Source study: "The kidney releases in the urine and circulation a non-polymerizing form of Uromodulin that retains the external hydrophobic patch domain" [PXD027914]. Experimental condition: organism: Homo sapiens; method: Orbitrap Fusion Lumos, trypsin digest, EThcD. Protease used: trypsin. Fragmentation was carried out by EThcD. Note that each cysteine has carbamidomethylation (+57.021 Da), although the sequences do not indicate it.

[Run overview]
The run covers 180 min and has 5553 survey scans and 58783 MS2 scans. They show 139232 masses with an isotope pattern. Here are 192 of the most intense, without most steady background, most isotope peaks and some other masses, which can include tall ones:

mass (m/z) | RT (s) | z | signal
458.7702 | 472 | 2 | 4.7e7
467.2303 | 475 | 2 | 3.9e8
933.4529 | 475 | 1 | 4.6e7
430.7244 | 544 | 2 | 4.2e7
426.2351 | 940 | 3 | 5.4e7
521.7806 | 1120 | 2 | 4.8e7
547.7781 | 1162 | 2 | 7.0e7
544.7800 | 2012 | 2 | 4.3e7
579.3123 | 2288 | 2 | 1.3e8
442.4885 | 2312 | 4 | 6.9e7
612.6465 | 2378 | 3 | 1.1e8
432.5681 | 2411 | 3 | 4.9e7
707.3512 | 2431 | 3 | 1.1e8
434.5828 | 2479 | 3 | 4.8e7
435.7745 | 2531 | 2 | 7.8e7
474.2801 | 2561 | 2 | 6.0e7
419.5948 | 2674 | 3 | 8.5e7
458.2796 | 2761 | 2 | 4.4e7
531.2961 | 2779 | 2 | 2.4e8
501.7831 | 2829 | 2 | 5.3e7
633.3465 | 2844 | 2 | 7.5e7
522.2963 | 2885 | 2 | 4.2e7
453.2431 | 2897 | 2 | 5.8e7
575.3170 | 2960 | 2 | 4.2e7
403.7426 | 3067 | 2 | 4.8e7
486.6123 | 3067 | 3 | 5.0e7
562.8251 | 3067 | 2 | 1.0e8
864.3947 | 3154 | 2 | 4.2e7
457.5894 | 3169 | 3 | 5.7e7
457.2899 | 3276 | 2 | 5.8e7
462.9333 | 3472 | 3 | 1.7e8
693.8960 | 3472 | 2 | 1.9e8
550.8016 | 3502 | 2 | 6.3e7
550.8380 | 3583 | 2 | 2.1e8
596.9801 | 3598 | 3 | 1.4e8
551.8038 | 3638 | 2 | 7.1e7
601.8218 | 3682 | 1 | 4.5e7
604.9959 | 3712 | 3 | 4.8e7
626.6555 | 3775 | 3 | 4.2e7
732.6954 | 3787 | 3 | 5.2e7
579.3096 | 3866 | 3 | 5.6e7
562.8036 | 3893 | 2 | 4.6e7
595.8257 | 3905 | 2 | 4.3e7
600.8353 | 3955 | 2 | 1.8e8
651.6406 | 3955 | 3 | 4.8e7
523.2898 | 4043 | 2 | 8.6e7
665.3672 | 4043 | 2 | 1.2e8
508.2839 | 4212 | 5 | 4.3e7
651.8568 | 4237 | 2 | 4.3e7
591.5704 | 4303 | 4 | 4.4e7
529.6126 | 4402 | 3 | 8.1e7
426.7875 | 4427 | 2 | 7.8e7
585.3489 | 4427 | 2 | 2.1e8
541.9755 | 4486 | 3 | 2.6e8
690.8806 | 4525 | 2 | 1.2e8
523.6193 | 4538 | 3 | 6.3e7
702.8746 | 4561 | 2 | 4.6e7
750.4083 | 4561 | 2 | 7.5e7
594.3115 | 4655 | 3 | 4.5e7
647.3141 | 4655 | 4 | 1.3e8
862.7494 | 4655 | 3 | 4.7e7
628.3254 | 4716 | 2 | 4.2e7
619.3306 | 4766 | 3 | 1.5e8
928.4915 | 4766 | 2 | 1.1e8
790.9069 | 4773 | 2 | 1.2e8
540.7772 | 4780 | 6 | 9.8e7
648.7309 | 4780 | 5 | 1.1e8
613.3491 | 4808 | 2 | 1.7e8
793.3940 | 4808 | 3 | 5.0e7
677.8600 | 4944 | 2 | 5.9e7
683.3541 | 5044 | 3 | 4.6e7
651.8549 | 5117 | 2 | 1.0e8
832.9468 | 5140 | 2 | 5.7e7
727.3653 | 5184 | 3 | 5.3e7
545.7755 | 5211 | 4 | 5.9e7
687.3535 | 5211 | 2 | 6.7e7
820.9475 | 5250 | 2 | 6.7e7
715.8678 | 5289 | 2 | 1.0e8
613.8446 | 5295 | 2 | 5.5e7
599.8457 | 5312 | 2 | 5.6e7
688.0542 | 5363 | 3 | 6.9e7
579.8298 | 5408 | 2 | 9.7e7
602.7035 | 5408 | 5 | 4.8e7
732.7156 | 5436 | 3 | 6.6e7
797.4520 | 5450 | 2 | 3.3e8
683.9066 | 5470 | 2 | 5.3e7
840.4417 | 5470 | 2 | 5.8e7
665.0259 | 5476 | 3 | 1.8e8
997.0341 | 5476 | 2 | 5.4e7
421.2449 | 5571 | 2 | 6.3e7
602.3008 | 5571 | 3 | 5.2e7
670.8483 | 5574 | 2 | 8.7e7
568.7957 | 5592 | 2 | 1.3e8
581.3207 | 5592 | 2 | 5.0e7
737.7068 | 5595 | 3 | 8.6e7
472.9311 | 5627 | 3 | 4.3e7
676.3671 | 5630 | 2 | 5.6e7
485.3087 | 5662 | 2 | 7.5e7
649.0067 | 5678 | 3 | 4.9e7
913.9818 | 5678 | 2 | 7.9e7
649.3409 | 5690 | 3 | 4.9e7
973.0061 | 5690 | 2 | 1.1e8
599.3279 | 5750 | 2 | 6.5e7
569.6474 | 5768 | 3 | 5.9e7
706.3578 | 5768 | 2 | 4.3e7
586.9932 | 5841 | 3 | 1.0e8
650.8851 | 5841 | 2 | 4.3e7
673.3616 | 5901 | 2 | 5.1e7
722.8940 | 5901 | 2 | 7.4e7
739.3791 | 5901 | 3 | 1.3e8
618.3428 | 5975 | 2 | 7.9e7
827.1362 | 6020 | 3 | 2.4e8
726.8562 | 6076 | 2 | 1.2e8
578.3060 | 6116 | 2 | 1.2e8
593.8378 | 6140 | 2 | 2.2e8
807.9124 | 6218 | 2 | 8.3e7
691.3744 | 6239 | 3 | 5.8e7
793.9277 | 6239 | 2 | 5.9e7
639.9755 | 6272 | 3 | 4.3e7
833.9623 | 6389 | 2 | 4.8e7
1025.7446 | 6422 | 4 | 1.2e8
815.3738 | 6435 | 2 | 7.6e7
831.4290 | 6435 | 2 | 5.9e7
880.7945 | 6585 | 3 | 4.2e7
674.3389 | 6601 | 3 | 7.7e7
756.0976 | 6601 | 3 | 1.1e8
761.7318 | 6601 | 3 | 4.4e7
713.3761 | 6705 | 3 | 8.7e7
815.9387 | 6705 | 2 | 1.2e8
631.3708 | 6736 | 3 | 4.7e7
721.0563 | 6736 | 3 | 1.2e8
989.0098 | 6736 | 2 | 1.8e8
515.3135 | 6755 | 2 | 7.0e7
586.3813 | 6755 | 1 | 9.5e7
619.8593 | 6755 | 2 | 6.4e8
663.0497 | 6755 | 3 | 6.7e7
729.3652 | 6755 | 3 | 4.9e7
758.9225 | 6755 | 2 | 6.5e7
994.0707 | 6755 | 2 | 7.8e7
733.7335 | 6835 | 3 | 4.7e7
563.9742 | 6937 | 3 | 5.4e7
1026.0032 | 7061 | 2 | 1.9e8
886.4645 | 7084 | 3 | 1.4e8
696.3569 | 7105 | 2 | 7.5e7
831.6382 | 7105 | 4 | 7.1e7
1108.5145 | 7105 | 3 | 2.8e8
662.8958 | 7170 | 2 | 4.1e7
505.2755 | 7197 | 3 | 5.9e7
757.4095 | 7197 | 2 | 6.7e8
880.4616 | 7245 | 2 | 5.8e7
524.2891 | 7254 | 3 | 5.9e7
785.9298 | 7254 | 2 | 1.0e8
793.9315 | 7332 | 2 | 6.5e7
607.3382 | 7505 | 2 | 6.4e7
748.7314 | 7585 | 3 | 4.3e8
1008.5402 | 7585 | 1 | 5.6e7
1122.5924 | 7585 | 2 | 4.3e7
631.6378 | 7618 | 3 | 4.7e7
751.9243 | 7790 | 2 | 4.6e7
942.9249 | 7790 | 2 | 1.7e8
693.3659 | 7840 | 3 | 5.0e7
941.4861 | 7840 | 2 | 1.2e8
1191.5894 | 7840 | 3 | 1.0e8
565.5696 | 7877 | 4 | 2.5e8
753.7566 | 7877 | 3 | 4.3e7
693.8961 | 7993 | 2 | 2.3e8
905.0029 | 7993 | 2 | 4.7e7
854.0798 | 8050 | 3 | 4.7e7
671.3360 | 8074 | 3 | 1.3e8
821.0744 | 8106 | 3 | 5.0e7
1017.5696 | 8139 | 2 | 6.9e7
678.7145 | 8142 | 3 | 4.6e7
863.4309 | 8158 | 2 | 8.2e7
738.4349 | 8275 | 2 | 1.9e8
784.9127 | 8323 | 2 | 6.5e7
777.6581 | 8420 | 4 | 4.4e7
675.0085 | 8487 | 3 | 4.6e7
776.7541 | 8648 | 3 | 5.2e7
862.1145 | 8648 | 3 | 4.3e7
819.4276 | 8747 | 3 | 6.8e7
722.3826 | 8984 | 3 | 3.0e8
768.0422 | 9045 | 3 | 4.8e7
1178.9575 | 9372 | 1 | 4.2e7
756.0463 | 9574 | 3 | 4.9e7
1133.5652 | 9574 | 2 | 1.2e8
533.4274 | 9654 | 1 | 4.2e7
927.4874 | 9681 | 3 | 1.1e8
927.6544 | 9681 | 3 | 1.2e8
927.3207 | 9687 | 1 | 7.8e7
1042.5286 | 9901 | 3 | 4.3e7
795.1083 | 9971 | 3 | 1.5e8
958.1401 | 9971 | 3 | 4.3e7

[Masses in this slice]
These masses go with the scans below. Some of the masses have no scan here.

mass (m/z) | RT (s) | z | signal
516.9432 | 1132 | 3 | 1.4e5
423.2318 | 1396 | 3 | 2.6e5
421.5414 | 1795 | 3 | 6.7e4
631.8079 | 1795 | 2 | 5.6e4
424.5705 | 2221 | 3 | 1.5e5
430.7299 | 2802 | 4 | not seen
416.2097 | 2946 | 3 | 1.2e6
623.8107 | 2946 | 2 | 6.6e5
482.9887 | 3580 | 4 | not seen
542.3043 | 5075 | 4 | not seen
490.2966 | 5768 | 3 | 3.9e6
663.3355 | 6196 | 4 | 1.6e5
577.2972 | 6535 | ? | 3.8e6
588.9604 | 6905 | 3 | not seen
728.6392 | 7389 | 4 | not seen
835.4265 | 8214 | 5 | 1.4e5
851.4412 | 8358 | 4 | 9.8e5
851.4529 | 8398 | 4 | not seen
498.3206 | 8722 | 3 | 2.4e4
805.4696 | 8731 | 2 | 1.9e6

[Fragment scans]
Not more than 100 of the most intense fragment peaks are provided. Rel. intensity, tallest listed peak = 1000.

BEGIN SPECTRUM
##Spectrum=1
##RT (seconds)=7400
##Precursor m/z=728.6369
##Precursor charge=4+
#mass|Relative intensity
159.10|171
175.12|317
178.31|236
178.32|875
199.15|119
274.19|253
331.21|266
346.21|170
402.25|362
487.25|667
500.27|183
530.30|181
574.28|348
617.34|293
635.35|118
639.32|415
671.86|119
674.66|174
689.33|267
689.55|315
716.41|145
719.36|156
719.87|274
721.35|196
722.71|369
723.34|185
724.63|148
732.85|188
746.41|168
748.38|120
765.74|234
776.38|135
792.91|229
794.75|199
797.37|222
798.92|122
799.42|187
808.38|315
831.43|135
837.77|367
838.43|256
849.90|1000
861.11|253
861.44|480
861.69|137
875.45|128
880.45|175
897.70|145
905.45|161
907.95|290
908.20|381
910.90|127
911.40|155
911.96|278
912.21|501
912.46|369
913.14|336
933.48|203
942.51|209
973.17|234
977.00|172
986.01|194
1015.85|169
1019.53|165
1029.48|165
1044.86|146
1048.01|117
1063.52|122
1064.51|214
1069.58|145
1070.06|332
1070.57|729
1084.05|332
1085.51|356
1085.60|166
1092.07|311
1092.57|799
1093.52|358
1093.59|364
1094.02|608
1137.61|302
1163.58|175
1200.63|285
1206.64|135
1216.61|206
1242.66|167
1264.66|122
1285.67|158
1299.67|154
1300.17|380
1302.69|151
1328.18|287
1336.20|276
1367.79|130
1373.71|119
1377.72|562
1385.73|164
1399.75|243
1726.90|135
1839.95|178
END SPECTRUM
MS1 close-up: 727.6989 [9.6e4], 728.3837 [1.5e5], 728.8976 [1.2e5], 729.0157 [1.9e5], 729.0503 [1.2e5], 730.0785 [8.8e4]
Ranked matches:
* PQTSAHHVSIIGGGPAGLMAAEVLSQAGVR	90%
Assigned peaks: 159.10 is z_1 | 175.12 is y_1 | 274.19 is y_2 | 331.21 is y_3 | 402.25 is y_4 | 530.30 is y_5 | 617.34 is y_6 | 639.32 is c_6 | 765.74 is b_24^3 | 776.38 is c_7 | 792.91 is c_17^2 | 794.75 is b_25^3 | 861.11 is b_27^3 | 861.44 is b_27^3 13C | 875.45 is c_8 | 913.14 is b_29^3 | 933.48 is z_29^3 | 942.51 is z_9 | 986.01 is c_21^2 | 1085.60 is z_11+H | 1137.61 is z_24^2 | 1285.67 is b_13 | 1299.67 is c_27^2 | 1300.17 is c_27^2 13C | 1302.69 is c_13 | 1328.18 is c_28^2 | 1377.72 is c_29^2 | 1385.73 is z_14

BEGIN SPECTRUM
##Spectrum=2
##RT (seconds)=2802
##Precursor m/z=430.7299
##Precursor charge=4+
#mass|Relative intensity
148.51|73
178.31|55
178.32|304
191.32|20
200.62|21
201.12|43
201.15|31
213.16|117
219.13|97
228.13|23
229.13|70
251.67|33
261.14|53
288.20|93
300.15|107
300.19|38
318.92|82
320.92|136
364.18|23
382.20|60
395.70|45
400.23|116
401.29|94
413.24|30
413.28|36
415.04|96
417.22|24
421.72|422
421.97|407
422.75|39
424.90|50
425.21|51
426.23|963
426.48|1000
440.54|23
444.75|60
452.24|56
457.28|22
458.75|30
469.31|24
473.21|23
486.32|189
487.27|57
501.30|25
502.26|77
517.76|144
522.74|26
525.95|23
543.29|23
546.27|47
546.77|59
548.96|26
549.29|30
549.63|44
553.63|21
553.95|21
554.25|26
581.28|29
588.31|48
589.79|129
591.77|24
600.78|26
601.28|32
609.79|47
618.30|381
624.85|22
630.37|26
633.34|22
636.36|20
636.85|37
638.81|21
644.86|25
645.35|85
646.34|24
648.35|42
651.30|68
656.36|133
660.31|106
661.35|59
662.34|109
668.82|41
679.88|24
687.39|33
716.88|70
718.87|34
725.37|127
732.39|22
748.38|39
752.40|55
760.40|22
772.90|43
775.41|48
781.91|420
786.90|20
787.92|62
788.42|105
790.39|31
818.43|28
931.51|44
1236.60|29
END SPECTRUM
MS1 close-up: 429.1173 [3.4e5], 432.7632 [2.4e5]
Ranked matches:
* EAAHHVQLMGSGTILR	99%
Assigned peaks: 201.15 is y_3^2 | 228.13 is internal VQ | 251.67 is y_4^2 | 288.20 is y_2 | 395.70 is c_7^2 | 401.29 is y_3 | 426.23 is p-H2O^4 | 426.48 is p-H2O^4 13C | 440.54 is b_13^3 | 452.24 is c_8^2 | 486.32 is z_4 | 517.76 is c_9^2 | 546.27 is c_10^2 | 546.77 is c_10^2 13C | 581.28 is b_11^2 | 589.79 is c_11^2 | 600.78 is b_12-H2O^2 | 601.28 is b_12-H2O^2 13C | 609.79 is b_12^2 | 618.30 is c_12^2 | 630.37 is z_6 | 648.35 is z_12^2 | 651.30 is b_13-H2O^2 | 656.36 is y_12^2 | 660.31 is b_13^2 | 662.34 is c_6 | 668.82 is c_13^2 | 687.39 is z_7 | 716.88 is z_13^2 | 725.37 is c_14^2 | 752.40 is z_14^2 | 781.91 is c_15^2 | 787.92 is z_15^2 | 788.42 is z_15^2 13C | 790.39 is c_7 | 818.43 is z_8 | 931.51 is z_9

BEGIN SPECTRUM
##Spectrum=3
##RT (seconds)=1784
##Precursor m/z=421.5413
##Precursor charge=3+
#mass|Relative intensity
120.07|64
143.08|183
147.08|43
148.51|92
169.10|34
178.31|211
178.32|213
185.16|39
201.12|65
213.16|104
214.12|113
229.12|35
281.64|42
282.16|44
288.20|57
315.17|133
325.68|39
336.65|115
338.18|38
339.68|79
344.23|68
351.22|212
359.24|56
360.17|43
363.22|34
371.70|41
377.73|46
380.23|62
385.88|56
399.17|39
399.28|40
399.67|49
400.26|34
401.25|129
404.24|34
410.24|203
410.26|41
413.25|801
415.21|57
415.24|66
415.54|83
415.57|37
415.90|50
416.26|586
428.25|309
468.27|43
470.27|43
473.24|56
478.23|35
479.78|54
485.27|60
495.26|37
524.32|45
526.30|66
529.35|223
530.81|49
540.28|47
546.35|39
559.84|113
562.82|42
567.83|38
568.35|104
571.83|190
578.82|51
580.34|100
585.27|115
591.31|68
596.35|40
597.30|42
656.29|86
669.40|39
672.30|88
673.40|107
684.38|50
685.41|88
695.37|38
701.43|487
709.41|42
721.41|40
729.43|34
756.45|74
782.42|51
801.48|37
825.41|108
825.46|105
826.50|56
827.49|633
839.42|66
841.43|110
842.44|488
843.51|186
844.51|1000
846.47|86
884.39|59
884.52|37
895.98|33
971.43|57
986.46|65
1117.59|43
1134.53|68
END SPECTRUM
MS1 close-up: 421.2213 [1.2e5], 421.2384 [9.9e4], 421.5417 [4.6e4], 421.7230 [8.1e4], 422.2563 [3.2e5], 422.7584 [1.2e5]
Ranked matches:
* FKSDISGSM(+15.99)FK	90%
Assigned peaks: 336.65 is y_6^2 | 339.68 is b_6^2 | 380.23 is c_3 | 415.54 is p-H2O^3 | 478.23 is b_4 | 495.26 is c_4 | 585.27 is y_5 | 591.31 is b_5 | 656.29 is z_6 | 672.30 is y_6 | 695.37 is c_6 | 839.42 is c_8 | 884.39 is z_8 | 971.43 is z_9 | 986.46 is c_9

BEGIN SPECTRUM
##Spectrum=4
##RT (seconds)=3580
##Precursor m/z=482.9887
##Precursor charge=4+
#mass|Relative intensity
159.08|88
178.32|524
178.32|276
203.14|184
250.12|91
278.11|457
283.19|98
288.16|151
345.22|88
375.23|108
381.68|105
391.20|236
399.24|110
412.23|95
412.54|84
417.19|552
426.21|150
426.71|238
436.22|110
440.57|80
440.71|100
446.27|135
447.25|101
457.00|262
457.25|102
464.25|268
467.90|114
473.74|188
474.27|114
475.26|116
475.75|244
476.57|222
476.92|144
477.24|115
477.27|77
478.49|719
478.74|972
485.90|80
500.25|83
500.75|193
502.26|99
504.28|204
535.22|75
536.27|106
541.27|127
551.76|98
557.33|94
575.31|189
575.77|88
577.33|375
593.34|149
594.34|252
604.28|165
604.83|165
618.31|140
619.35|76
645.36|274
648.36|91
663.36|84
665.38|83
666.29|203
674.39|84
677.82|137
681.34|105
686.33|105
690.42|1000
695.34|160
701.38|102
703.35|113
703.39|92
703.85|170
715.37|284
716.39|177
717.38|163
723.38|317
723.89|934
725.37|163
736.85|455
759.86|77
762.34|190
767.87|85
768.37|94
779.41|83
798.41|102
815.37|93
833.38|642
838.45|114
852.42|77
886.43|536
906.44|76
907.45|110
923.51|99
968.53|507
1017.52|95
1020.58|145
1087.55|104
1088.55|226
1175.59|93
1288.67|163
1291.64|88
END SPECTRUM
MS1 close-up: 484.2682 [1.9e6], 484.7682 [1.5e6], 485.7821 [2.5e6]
Ranked matches:
* HKEESPEELAGFTEAVR	99%
Assigned peaks: 283.19 is c_2 | 288.16 is y_5^2 | 345.22 is y_3 | 412.23 is c_3 | 474.27 is y_4 | 478.49 is p-H2O^4 | 478.74 is p-NH3^4 | 485.90 is b_13^3 | 541.27 is c_4 | 575.31 is y_5 | 575.77 is b_10^2 | 604.28 is b_11^2 | 677.82 is b_12^2 | 686.33 is c_12^2 | 695.34 is z_13^2 | 703.35 is y_13^2 | 703.85 is y_13^2 13C | 736.85 is c_13^2 | 759.86 is z_14^2 | 767.87 is y_14^2 | 768.37 is y_14^2 13C | 779.41 is y_7 | 886.43 is c_16^2

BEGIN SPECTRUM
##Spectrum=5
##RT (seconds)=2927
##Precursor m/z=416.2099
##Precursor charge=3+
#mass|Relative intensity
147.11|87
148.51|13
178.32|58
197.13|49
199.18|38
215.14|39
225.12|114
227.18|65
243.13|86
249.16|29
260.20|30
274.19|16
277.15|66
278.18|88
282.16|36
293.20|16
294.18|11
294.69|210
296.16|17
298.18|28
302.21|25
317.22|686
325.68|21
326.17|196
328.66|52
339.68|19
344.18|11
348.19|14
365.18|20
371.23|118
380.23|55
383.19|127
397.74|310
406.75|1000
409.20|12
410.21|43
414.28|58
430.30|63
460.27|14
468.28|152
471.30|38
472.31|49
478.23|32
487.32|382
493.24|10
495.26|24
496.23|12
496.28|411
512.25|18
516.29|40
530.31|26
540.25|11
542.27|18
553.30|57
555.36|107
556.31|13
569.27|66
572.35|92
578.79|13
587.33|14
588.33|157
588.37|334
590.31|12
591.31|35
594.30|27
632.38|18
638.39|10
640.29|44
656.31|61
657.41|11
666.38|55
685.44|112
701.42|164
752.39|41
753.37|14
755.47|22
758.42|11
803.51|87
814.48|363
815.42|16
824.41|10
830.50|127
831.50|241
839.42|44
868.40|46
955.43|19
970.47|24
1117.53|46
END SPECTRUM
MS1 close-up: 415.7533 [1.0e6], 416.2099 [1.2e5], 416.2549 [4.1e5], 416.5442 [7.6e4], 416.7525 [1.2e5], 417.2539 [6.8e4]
Relative to scan 3, the neutral mass is about 15.99 Da lighter. Recurring here: scan 3's b_4, b_5, b_6^2, c_3, c_4 and c_8. Moved by the same mass, divided by the ion's charge: scan 3's c_9 to 970.47, y_5 to 569.27, y_6 to 656.31, y_6^2 to 328.66, z_6 to 640.29.
Ranked matches:
* FKSDISGSMFK	90%
Assigned peaks: 147.11 is y_1 | 277.15 is y_2-NH3 | 293.20 is c_2 | 294.18 is y_2 | 296.16 is b_5^2 | 328.66 is y_6^2 | 339.68 is b_6^2 | 348.19 is c_6^2 | 380.23 is c_3 | 409.20 is z_3 | 410.21 is p-H2O^3 | 478.23 is b_4 | 495.26 is c_4 | 496.23 is z_4 | 512.25 is y_4 | 542.27 is z_10^2 | 569.27 is y_5 | 591.31 is b_5 | 640.29 is z_6 | 656.31 is y_6 | 752.39 is c_7 | 753.37 is z_7 | 839.42 is c_8 | 868.40 is z_8 | 955.43 is z_9 | 970.47 is c_9 | 1117.53 is c_10

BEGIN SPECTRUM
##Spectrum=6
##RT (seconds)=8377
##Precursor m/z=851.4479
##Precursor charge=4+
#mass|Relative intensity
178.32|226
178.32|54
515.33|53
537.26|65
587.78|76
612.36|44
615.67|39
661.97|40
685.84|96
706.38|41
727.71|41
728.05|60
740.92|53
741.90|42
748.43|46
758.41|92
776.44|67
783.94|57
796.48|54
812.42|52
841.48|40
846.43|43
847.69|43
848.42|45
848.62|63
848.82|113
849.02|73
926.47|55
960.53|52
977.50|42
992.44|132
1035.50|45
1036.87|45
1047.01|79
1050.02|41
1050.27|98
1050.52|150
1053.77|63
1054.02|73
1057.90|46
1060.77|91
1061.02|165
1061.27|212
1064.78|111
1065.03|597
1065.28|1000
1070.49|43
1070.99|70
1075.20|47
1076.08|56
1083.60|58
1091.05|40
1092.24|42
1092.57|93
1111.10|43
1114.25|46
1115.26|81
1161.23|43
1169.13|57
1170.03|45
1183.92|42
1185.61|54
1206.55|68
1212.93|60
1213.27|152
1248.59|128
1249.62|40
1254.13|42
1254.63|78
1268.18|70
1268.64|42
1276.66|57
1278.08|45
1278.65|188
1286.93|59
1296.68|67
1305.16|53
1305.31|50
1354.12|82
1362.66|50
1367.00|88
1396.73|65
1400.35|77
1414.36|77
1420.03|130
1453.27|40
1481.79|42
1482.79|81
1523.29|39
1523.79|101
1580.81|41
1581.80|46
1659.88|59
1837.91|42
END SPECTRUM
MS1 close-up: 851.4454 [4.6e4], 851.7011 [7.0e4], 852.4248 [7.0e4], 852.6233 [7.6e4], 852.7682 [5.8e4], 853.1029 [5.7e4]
Ranked matches:
* TDHAGIVTAWNAEAGQVVSAGQQVVTLARPDIK	90%
Assigned peaks: 612.36 is z_5 | 748.43 is y_14^2 | 783.94 is z_15^2 | 796.48 is z_7 | 812.42 is c_8 | 841.48 is y_16^2 | 848.42 is b_9-H2O | 1083.60 is y_21^2 | 1091.05 is c_22^2 | 1111.10 is z_22^2 | 1254.13 is c_25^2 | 1254.63 is c_12 | 1296.68 is z_25^2 | 1396.73 is c_28^2 | 1453.27 is z_28^2 | 1481.79 is z_29^2 | 1523.29 is c_30^2 | 1523.79 is c_30^2 13C | 1580.81 is c_31^2 | 1837.91 is c_18

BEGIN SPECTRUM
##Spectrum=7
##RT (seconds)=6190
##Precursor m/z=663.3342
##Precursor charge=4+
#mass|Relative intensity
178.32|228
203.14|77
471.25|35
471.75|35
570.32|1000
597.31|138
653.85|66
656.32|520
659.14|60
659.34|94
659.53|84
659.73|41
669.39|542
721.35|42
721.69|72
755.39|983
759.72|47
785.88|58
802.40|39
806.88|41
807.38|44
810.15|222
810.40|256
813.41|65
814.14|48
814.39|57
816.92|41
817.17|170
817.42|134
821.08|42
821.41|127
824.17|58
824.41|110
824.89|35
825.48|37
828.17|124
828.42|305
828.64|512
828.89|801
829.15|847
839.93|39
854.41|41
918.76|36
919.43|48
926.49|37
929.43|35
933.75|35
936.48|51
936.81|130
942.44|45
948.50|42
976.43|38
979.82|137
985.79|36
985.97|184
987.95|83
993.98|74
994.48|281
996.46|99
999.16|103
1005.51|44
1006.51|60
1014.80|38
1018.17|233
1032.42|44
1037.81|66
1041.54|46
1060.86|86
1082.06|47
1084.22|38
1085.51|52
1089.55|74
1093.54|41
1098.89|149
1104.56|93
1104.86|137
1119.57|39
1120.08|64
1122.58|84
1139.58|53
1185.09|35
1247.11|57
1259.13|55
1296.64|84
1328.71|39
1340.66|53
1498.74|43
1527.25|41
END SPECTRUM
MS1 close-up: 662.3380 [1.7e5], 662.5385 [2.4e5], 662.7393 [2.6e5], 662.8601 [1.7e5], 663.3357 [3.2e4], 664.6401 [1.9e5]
Ranked matches:
* YREALVEYLSAHLDKLDEDSQR	90%
Assigned peaks: 824.41 is z_21^3 | 1041.54 is c_8 | 1082.06 is c_18^2 | 1093.54 is z_19^2 | 1119.57 is b_9-H2O | 1247.11 is c_21^2

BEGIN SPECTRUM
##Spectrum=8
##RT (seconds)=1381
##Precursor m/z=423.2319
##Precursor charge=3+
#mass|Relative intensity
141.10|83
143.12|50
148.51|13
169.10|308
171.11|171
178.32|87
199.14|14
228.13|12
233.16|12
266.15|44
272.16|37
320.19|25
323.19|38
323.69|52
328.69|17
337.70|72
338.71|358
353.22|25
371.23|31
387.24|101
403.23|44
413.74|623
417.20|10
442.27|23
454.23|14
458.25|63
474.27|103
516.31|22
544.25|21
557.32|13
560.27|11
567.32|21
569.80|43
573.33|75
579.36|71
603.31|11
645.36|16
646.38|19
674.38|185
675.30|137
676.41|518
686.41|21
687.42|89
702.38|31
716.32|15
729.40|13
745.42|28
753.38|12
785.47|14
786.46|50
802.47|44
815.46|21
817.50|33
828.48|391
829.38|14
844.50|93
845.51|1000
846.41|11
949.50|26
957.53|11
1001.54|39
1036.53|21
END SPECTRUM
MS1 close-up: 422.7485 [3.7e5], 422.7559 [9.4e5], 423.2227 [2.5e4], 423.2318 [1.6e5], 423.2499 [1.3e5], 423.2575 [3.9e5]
Ranked matches:
* KSSVPEGLWHK	90%
Assigned peaks: 233.16 is c_2 | 320.19 is c_3 | 454.23 is z_3 | 516.31 is c_5 | 567.32 is z_4 | 569.80 is c_10^2 | 645.36 is c_6 | 702.38 is c_7 | 753.38 is z_6 | 815.46 is c_8 | 949.50 is z_8 | 1001.54 is c_9 | 1036.53 is z_9

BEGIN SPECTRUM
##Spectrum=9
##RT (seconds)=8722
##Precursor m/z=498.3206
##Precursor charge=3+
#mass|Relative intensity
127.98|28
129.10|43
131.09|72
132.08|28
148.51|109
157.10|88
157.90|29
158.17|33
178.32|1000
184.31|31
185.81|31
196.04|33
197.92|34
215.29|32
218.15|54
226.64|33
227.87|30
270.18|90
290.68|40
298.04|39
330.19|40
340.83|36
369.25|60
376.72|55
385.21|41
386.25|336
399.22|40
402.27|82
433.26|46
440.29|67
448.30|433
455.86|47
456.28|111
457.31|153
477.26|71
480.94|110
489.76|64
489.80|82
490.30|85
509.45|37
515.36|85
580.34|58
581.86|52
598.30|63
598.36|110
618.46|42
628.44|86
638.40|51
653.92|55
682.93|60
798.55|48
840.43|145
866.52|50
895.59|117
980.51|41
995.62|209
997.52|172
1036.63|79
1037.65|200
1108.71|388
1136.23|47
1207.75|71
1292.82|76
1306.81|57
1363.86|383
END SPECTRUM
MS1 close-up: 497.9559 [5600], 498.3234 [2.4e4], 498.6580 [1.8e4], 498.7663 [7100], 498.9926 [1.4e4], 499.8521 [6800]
Ranked matches:
* IGVVASAPGLLLALAK	99%
Assigned peaks: 129.10 is y_1-H2O | 131.09 is z_1 | 157.10 is internal GV | 218.15 is y_2 | 270.18 is b_3 | 369.25 is b_4 | 386.25 is z_4 | 402.27 is y_4 | 440.29 is b_5 | 448.30 is y_9^2 | 457.31 is c_5 | 515.36 is y_5 | 580.34 is b_7-H2O | 598.36 is b_7 | 628.44 is y_6 | 653.92 is z_14^2 | 798.55 is y_8 | 895.59 is y_9 | 995.62 is c_11 | 1036.63 is y_11-NH3 | 1037.65 is z_11 | 1108.71 is c_12 | 1207.75 is z_13 | 1292.82 is c_14 | 1306.81 is z_14 | 1363.86 is c_15

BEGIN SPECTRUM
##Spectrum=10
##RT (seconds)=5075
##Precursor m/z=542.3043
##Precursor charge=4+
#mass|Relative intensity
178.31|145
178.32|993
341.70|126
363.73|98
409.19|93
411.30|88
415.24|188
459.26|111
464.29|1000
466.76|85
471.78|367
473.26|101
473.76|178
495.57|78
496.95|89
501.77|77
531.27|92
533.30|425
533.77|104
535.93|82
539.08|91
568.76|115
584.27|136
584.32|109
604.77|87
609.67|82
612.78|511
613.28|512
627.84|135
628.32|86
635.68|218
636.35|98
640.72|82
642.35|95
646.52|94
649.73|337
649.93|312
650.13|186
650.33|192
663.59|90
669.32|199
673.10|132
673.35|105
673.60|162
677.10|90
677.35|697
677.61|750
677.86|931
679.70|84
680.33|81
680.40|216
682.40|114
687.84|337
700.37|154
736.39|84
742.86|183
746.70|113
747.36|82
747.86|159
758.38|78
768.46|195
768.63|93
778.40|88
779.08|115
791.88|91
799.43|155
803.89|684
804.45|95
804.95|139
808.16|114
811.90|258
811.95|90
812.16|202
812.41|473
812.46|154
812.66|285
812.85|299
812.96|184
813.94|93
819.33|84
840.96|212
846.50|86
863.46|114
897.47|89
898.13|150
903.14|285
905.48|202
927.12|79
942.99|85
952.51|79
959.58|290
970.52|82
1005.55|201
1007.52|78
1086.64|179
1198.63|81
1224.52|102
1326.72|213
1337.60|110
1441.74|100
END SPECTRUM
Ranked matches:
* IQVELPADISDKDRQGILR	90%
Assigned peaks: 363.73 is z_6^2 | 642.35 is y_17^3 | 679.70 is z_18^3 | 680.40 is b_6 | 700.37 is z_12^2 | 768.46 is c_7 | 799.43 is c_14^2 | 840.96 is z_15^2 | 863.46 is c_15^2 | 905.48 is z_16^2 | 1198.63 is c_11 | 1326.72 is c_12 | 1441.74 is c_13

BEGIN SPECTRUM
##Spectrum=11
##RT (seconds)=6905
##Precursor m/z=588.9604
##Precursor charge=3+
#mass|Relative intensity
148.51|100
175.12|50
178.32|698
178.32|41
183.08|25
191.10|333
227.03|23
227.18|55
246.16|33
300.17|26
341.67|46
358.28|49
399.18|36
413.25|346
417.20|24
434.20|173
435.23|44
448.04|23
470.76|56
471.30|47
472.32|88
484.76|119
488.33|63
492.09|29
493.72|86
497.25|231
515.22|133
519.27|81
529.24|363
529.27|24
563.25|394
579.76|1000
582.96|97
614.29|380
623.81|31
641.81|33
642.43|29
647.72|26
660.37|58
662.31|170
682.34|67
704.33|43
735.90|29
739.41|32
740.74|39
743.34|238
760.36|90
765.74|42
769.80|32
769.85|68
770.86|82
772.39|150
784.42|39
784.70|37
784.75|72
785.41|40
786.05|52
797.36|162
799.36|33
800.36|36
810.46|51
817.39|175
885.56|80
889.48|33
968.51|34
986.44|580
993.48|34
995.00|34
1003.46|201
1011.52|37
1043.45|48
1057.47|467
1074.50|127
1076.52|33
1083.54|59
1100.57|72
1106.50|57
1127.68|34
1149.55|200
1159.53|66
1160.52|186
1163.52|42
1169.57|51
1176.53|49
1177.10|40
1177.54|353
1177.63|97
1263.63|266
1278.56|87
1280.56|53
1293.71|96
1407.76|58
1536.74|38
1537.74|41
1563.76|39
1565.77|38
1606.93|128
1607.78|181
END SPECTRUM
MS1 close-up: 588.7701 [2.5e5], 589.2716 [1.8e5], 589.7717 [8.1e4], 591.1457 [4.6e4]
Ranked matches:
* ILMIDGEPVDYCLAR	99%
Assigned peaks: 175.12 is y_1 | 227.18 is b_2 | 246.16 is y_2 | 341.67 is y_5^2 | 399.18 is y_6^2 | 471.30 is b_4 | 488.33 is c_4 | 497.25 is y_8^2 | 519.27 is y_4 | 582.96 is p-H2O^3 | 660.37 is c_6 | 682.34 is y_5 | 704.33 is y_12^2 | 769.85 is y_13^2 | 772.39 is b_7 | 797.36 is y_6 | 817.39 is y_14-H2O^2 | 968.51 is b_9 | 993.48 is y_8 | 1083.54 is b_10 | 1100.57 is c_10 | 1106.50 is z_9 | 1163.52 is z_10 | 1263.63 is c_11 | 1278.56 is z_11 | 1536.74 is c_13 | 1537.74 is c_13 13C | 1607.78 is c_14

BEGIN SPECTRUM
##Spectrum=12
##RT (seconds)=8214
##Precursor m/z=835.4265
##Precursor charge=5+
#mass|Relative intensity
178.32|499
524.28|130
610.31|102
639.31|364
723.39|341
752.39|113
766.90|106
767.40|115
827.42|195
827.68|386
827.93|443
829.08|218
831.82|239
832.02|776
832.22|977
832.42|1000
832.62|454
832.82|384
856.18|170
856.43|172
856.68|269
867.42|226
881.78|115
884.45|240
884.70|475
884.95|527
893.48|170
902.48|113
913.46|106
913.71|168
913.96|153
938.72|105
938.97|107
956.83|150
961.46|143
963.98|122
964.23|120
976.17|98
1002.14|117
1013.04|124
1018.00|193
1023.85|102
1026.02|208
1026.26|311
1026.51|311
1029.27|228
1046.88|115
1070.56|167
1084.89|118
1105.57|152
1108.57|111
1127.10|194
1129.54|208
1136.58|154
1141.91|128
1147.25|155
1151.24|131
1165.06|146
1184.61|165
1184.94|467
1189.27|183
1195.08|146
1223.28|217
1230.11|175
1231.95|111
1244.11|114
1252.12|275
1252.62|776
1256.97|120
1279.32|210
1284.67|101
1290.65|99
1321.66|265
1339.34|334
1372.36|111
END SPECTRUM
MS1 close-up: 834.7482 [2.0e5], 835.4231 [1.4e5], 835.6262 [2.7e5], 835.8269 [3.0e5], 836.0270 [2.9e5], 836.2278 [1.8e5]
Ranked matches:
* GHQAAQLDPLGLWQRPAPADLSINHYGLTNADLDTTFR	90%
Assigned peaks: 524.28 is y_4 | 610.31 is c_6 | 639.31 is y_5 | 723.39 is c_7 | 752.39 is y_6 | 766.90 is c_14^2 | 767.40 is c_14^2 13C | 827.93 is b_15-NH3^2 | 831.82 is p-H2O^5 | 832.02 is p-NH3^5 | 832.22 is p-NH3^5 13C | 832.42 is p-NH3^5 13C2 | 832.62 is p-NH3^5 13C3 | 867.42 is y_7 | 893.48 is c_16^2 | 961.46 is z_17^2 | 1013.04 is c_19^2 | 1018.00 is z_18^2 | 1023.85 is z_27^3 | 1026.02 is y_18^2 | 1026.51 is y_18^2 13C | 1046.88 is c_29^3 | 1070.56 is c_20^2 | 1084.89 is c_30^3 | 1105.57 is c_11 | 1108.57 is c_31^3 | 1127.10 is c_21^2 | 1151.24 is z_31^3 | 1184.61 is c_33^3 | 1184.94 is c_33^3 13C | 1195.08 is z_22^2 | 1321.66 is z_24^2 | 1339.34 is c_37^3

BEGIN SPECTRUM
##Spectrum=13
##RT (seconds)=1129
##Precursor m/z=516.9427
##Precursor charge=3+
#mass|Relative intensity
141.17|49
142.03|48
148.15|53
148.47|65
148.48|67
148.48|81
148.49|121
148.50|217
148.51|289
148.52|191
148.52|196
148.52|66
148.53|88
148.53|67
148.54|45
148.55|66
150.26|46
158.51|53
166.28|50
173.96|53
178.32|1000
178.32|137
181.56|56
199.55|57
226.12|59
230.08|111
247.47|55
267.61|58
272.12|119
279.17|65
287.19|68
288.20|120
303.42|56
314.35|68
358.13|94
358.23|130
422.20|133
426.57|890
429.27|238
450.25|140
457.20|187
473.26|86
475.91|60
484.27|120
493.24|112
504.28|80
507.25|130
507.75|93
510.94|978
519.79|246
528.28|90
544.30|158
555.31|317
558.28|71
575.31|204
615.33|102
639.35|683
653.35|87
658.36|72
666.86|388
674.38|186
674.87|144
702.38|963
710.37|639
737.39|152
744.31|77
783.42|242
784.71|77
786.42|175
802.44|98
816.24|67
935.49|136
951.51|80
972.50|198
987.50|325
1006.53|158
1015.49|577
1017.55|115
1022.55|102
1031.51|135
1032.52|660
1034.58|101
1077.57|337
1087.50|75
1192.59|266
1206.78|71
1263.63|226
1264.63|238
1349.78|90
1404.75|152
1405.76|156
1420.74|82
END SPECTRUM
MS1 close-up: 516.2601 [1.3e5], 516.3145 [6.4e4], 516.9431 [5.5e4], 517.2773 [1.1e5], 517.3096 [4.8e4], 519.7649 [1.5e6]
Ranked matches:
* EAAPAAAAPAPAADARK	99%
Assigned peaks: 272.12 is b_3 | 287.19 is z_2 | 288.20 is z_2+H | 358.23 is z_3 | 422.20 is b_5-H2O | 426.57 is y_14^3 | 450.25 is y_15^3 | 473.26 is z_4 | 484.27 is y_10^2 | 493.24 is b_6-H2O | 510.94 is p-H2O^3 | 519.79 is y_11^2 | 528.28 is c_6 | 544.30 is z_5 | 555.31 is y_12^2 | 615.33 is z_6 | 639.35 is y_14^2 | 666.86 is z_15^2 | 674.87 is y_15^2 | 702.38 is z_16^2 | 710.37 is c_16^2 | 783.42 is z_8 | 935.49 is c_11 | 951.51 is z_10 | 1006.53 is c_12 | 1022.55 is z_11 | 1077.57 is c_13 | 1192.59 is c_14 | 1263.63 is c_15 | 1264.63 is c_15 13C | 1404.75 is z_16+H | 1405.76 is z_16+H 13C

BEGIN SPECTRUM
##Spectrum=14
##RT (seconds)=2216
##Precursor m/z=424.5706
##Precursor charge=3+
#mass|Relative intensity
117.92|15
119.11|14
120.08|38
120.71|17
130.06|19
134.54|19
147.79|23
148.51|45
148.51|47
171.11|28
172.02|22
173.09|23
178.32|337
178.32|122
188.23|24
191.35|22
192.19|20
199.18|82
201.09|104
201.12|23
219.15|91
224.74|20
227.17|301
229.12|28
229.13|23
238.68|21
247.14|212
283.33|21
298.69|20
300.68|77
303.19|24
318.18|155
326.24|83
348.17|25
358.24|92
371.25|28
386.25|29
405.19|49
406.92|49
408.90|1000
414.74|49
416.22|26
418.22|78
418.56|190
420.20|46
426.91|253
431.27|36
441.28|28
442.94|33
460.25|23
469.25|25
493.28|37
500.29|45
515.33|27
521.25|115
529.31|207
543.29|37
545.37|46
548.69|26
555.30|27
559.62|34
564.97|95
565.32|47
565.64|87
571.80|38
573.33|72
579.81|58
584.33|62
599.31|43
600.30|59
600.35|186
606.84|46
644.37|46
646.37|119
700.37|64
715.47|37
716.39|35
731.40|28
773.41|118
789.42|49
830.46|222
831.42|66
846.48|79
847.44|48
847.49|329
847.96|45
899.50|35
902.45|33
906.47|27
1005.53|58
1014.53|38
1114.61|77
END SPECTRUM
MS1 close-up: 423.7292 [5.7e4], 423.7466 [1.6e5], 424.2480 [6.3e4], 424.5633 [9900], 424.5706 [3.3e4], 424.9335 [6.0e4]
Ranked matches:
* LGADAKAEEVLR	90%
Assigned peaks: 171.11 is b_2 | 371.25 is z_3 | 414.74 is z_7^2 | 418.56 is p-H2O^3 | 500.29 is z_4 | 543.29 is z_10^2 | 571.80 is z_11^2 | 573.33 is c_6 | 579.81 is y_11^2 | 644.37 is c_7 | 700.37 is z_6 | 716.39 is y_6 | 773.41 is c_8 | 899.50 is z_8 | 902.45 is c_9 | 1014.53 is z_9 | 1114.61 is c_11

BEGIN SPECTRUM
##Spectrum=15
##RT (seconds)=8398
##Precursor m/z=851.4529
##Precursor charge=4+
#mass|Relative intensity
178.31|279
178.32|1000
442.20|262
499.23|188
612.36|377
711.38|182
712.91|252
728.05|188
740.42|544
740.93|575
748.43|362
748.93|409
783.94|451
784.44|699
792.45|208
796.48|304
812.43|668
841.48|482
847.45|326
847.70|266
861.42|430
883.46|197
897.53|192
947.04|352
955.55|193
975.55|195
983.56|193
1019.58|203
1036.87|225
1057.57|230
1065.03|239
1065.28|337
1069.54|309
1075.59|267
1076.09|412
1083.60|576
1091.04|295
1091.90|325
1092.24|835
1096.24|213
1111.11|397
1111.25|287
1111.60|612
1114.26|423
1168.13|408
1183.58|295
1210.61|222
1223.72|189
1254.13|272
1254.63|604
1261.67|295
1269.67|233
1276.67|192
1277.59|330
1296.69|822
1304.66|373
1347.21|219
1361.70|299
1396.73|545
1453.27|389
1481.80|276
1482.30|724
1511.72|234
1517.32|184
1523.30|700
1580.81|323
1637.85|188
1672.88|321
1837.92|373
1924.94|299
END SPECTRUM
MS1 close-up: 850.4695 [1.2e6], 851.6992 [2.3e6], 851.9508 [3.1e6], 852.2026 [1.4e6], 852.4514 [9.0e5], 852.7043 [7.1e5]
The same precursor as scan 6 and at about the same time. Recurring here: that scan's y_21^2, z_5, z_7, z_15^2, z_22^2, z_25^2, z_28^2 and z_29^2.
Ranked matches:
* TDHAGIVTAWNAEAGQVVSAGQQVVTLARPDIK	99%
Assigned peaks: 442.20 is c_4 | 499.23 is c_5 | 612.36 is z_5 | 711.38 is c_7 | 712.91 is y_13^2 | 740.42 is z_14^2 | 740.93 is z_14^2 13C | 748.43 is y_14^2 | 748.93 is y_14^2 13C | 783.94 is z_15^2 | 784.44 is z_15^2 13C | 796.48 is z_7 | 812.43 is c_8 | 841.48 is y_16^2 | 861.42 is b_17^2 | 883.46 is c_9 | 897.53 is z_8 | 947.04 is z_18^2 | 975.55 is z_19^2 | 983.56 is y_19^2 | 1057.57 is z_31^3 | 1069.54 is c_10 | 1075.59 is z_21^2 | 1076.09 is z_21^2 13C | 1083.60 is y_21^2 | 1091.04 is c_22^2 | 1091.90 is c_32^3 | 1092.24 is c_32^3 13C | 1111.11 is z_22^2 | 1111.60 is z_22^2 13C | 1168.13 is z_23^2 | 1183.58 is c_11 | 1223.72 is z_11 | 1254.13 is c_25^2 | 1254.63 is c_12 | 1296.69 is z_25^2 | 1304.66 is c_26^2 | 1347.21 is z_26^2 | 1396.73 is c_28^2 | 1453.27 is z_28^2 | 1481.80 is z_29^2 | 1482.30 is z_29^2 13C | 1511.72 is c_15 | 1517.32 is z_30^2 | 1523.30 is c_30^2 | 1580.81 is c_31^2 | 1837.92 is c_18 | 1924.94 is c_19

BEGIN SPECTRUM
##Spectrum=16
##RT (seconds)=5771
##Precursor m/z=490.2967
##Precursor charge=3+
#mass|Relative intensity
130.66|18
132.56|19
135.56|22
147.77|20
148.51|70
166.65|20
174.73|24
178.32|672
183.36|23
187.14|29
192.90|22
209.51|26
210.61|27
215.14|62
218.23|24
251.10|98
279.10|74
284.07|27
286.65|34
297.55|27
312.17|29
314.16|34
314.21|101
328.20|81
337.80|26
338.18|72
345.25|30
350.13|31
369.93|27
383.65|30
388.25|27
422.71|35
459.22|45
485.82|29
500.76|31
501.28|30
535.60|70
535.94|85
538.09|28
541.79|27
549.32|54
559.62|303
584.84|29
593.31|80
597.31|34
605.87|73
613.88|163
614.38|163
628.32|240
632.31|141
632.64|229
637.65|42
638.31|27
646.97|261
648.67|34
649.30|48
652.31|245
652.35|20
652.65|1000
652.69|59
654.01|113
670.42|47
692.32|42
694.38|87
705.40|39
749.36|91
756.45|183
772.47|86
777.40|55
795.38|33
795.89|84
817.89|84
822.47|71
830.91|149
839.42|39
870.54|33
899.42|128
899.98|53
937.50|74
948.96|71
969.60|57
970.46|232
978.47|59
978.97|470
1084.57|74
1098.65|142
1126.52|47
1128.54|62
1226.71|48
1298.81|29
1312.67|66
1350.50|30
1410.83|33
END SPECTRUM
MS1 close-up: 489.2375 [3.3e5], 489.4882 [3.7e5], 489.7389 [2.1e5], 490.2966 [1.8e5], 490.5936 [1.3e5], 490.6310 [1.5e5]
Ranked matches:
* LELLIDRVEQLK	90%
Assigned peaks: 215.14 is a_2 | 388.25 is y_3 | 501.28 is z_4 | 549.32 is z_9^2 | 605.87 is z_10^2 | 613.88 is y_10^2 | 614.38 is y_10^2 13C | 756.45 is z_6 | 772.47 is y_6 | 870.54 is c_7 | 969.60 is c_8 | 1098.65 is c_9 | 1226.71 is c_10

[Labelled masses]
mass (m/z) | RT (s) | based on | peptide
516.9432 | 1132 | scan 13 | EAAPAAAAPAPAADARK
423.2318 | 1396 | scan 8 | KSSVPEGLWHK
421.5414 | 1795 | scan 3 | FKSDISGSM(+15.99)FK
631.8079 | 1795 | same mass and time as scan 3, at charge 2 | FKSDISGSM(+15.99)FK
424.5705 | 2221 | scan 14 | LGADAKAEEVLR
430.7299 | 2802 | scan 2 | EAAHHVQLMGSGTILR
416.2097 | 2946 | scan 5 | FKSDISGSMFK
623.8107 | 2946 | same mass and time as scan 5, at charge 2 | FKSDISGSMFK
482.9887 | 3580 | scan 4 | HKEESPEELAGFTEAVR
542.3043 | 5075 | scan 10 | IQVELPADISDKDRQGILR
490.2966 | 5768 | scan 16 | LELLIDRVEQLK
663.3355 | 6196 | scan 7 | YREALVEYLSAHLDKLDEDSQR
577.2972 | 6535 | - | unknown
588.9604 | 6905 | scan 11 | ILMIDGEPVDYCLAR
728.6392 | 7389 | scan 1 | PQTSAHHVSIIGGGPAGLMAAEVLSQAGVR
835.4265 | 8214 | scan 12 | GHQAAQLDPLGLWQRPAPADLSINHYGLTNADLDTTFR
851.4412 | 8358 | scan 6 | TDHAGIVTAWNAEAGQVVSAGQQVVTLARPDIK
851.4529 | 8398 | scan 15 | TDHAGIVTAWNAEAGQVVSAGQQVVTLARPDIK
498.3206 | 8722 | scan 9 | IGVVASAPGLLLALAK
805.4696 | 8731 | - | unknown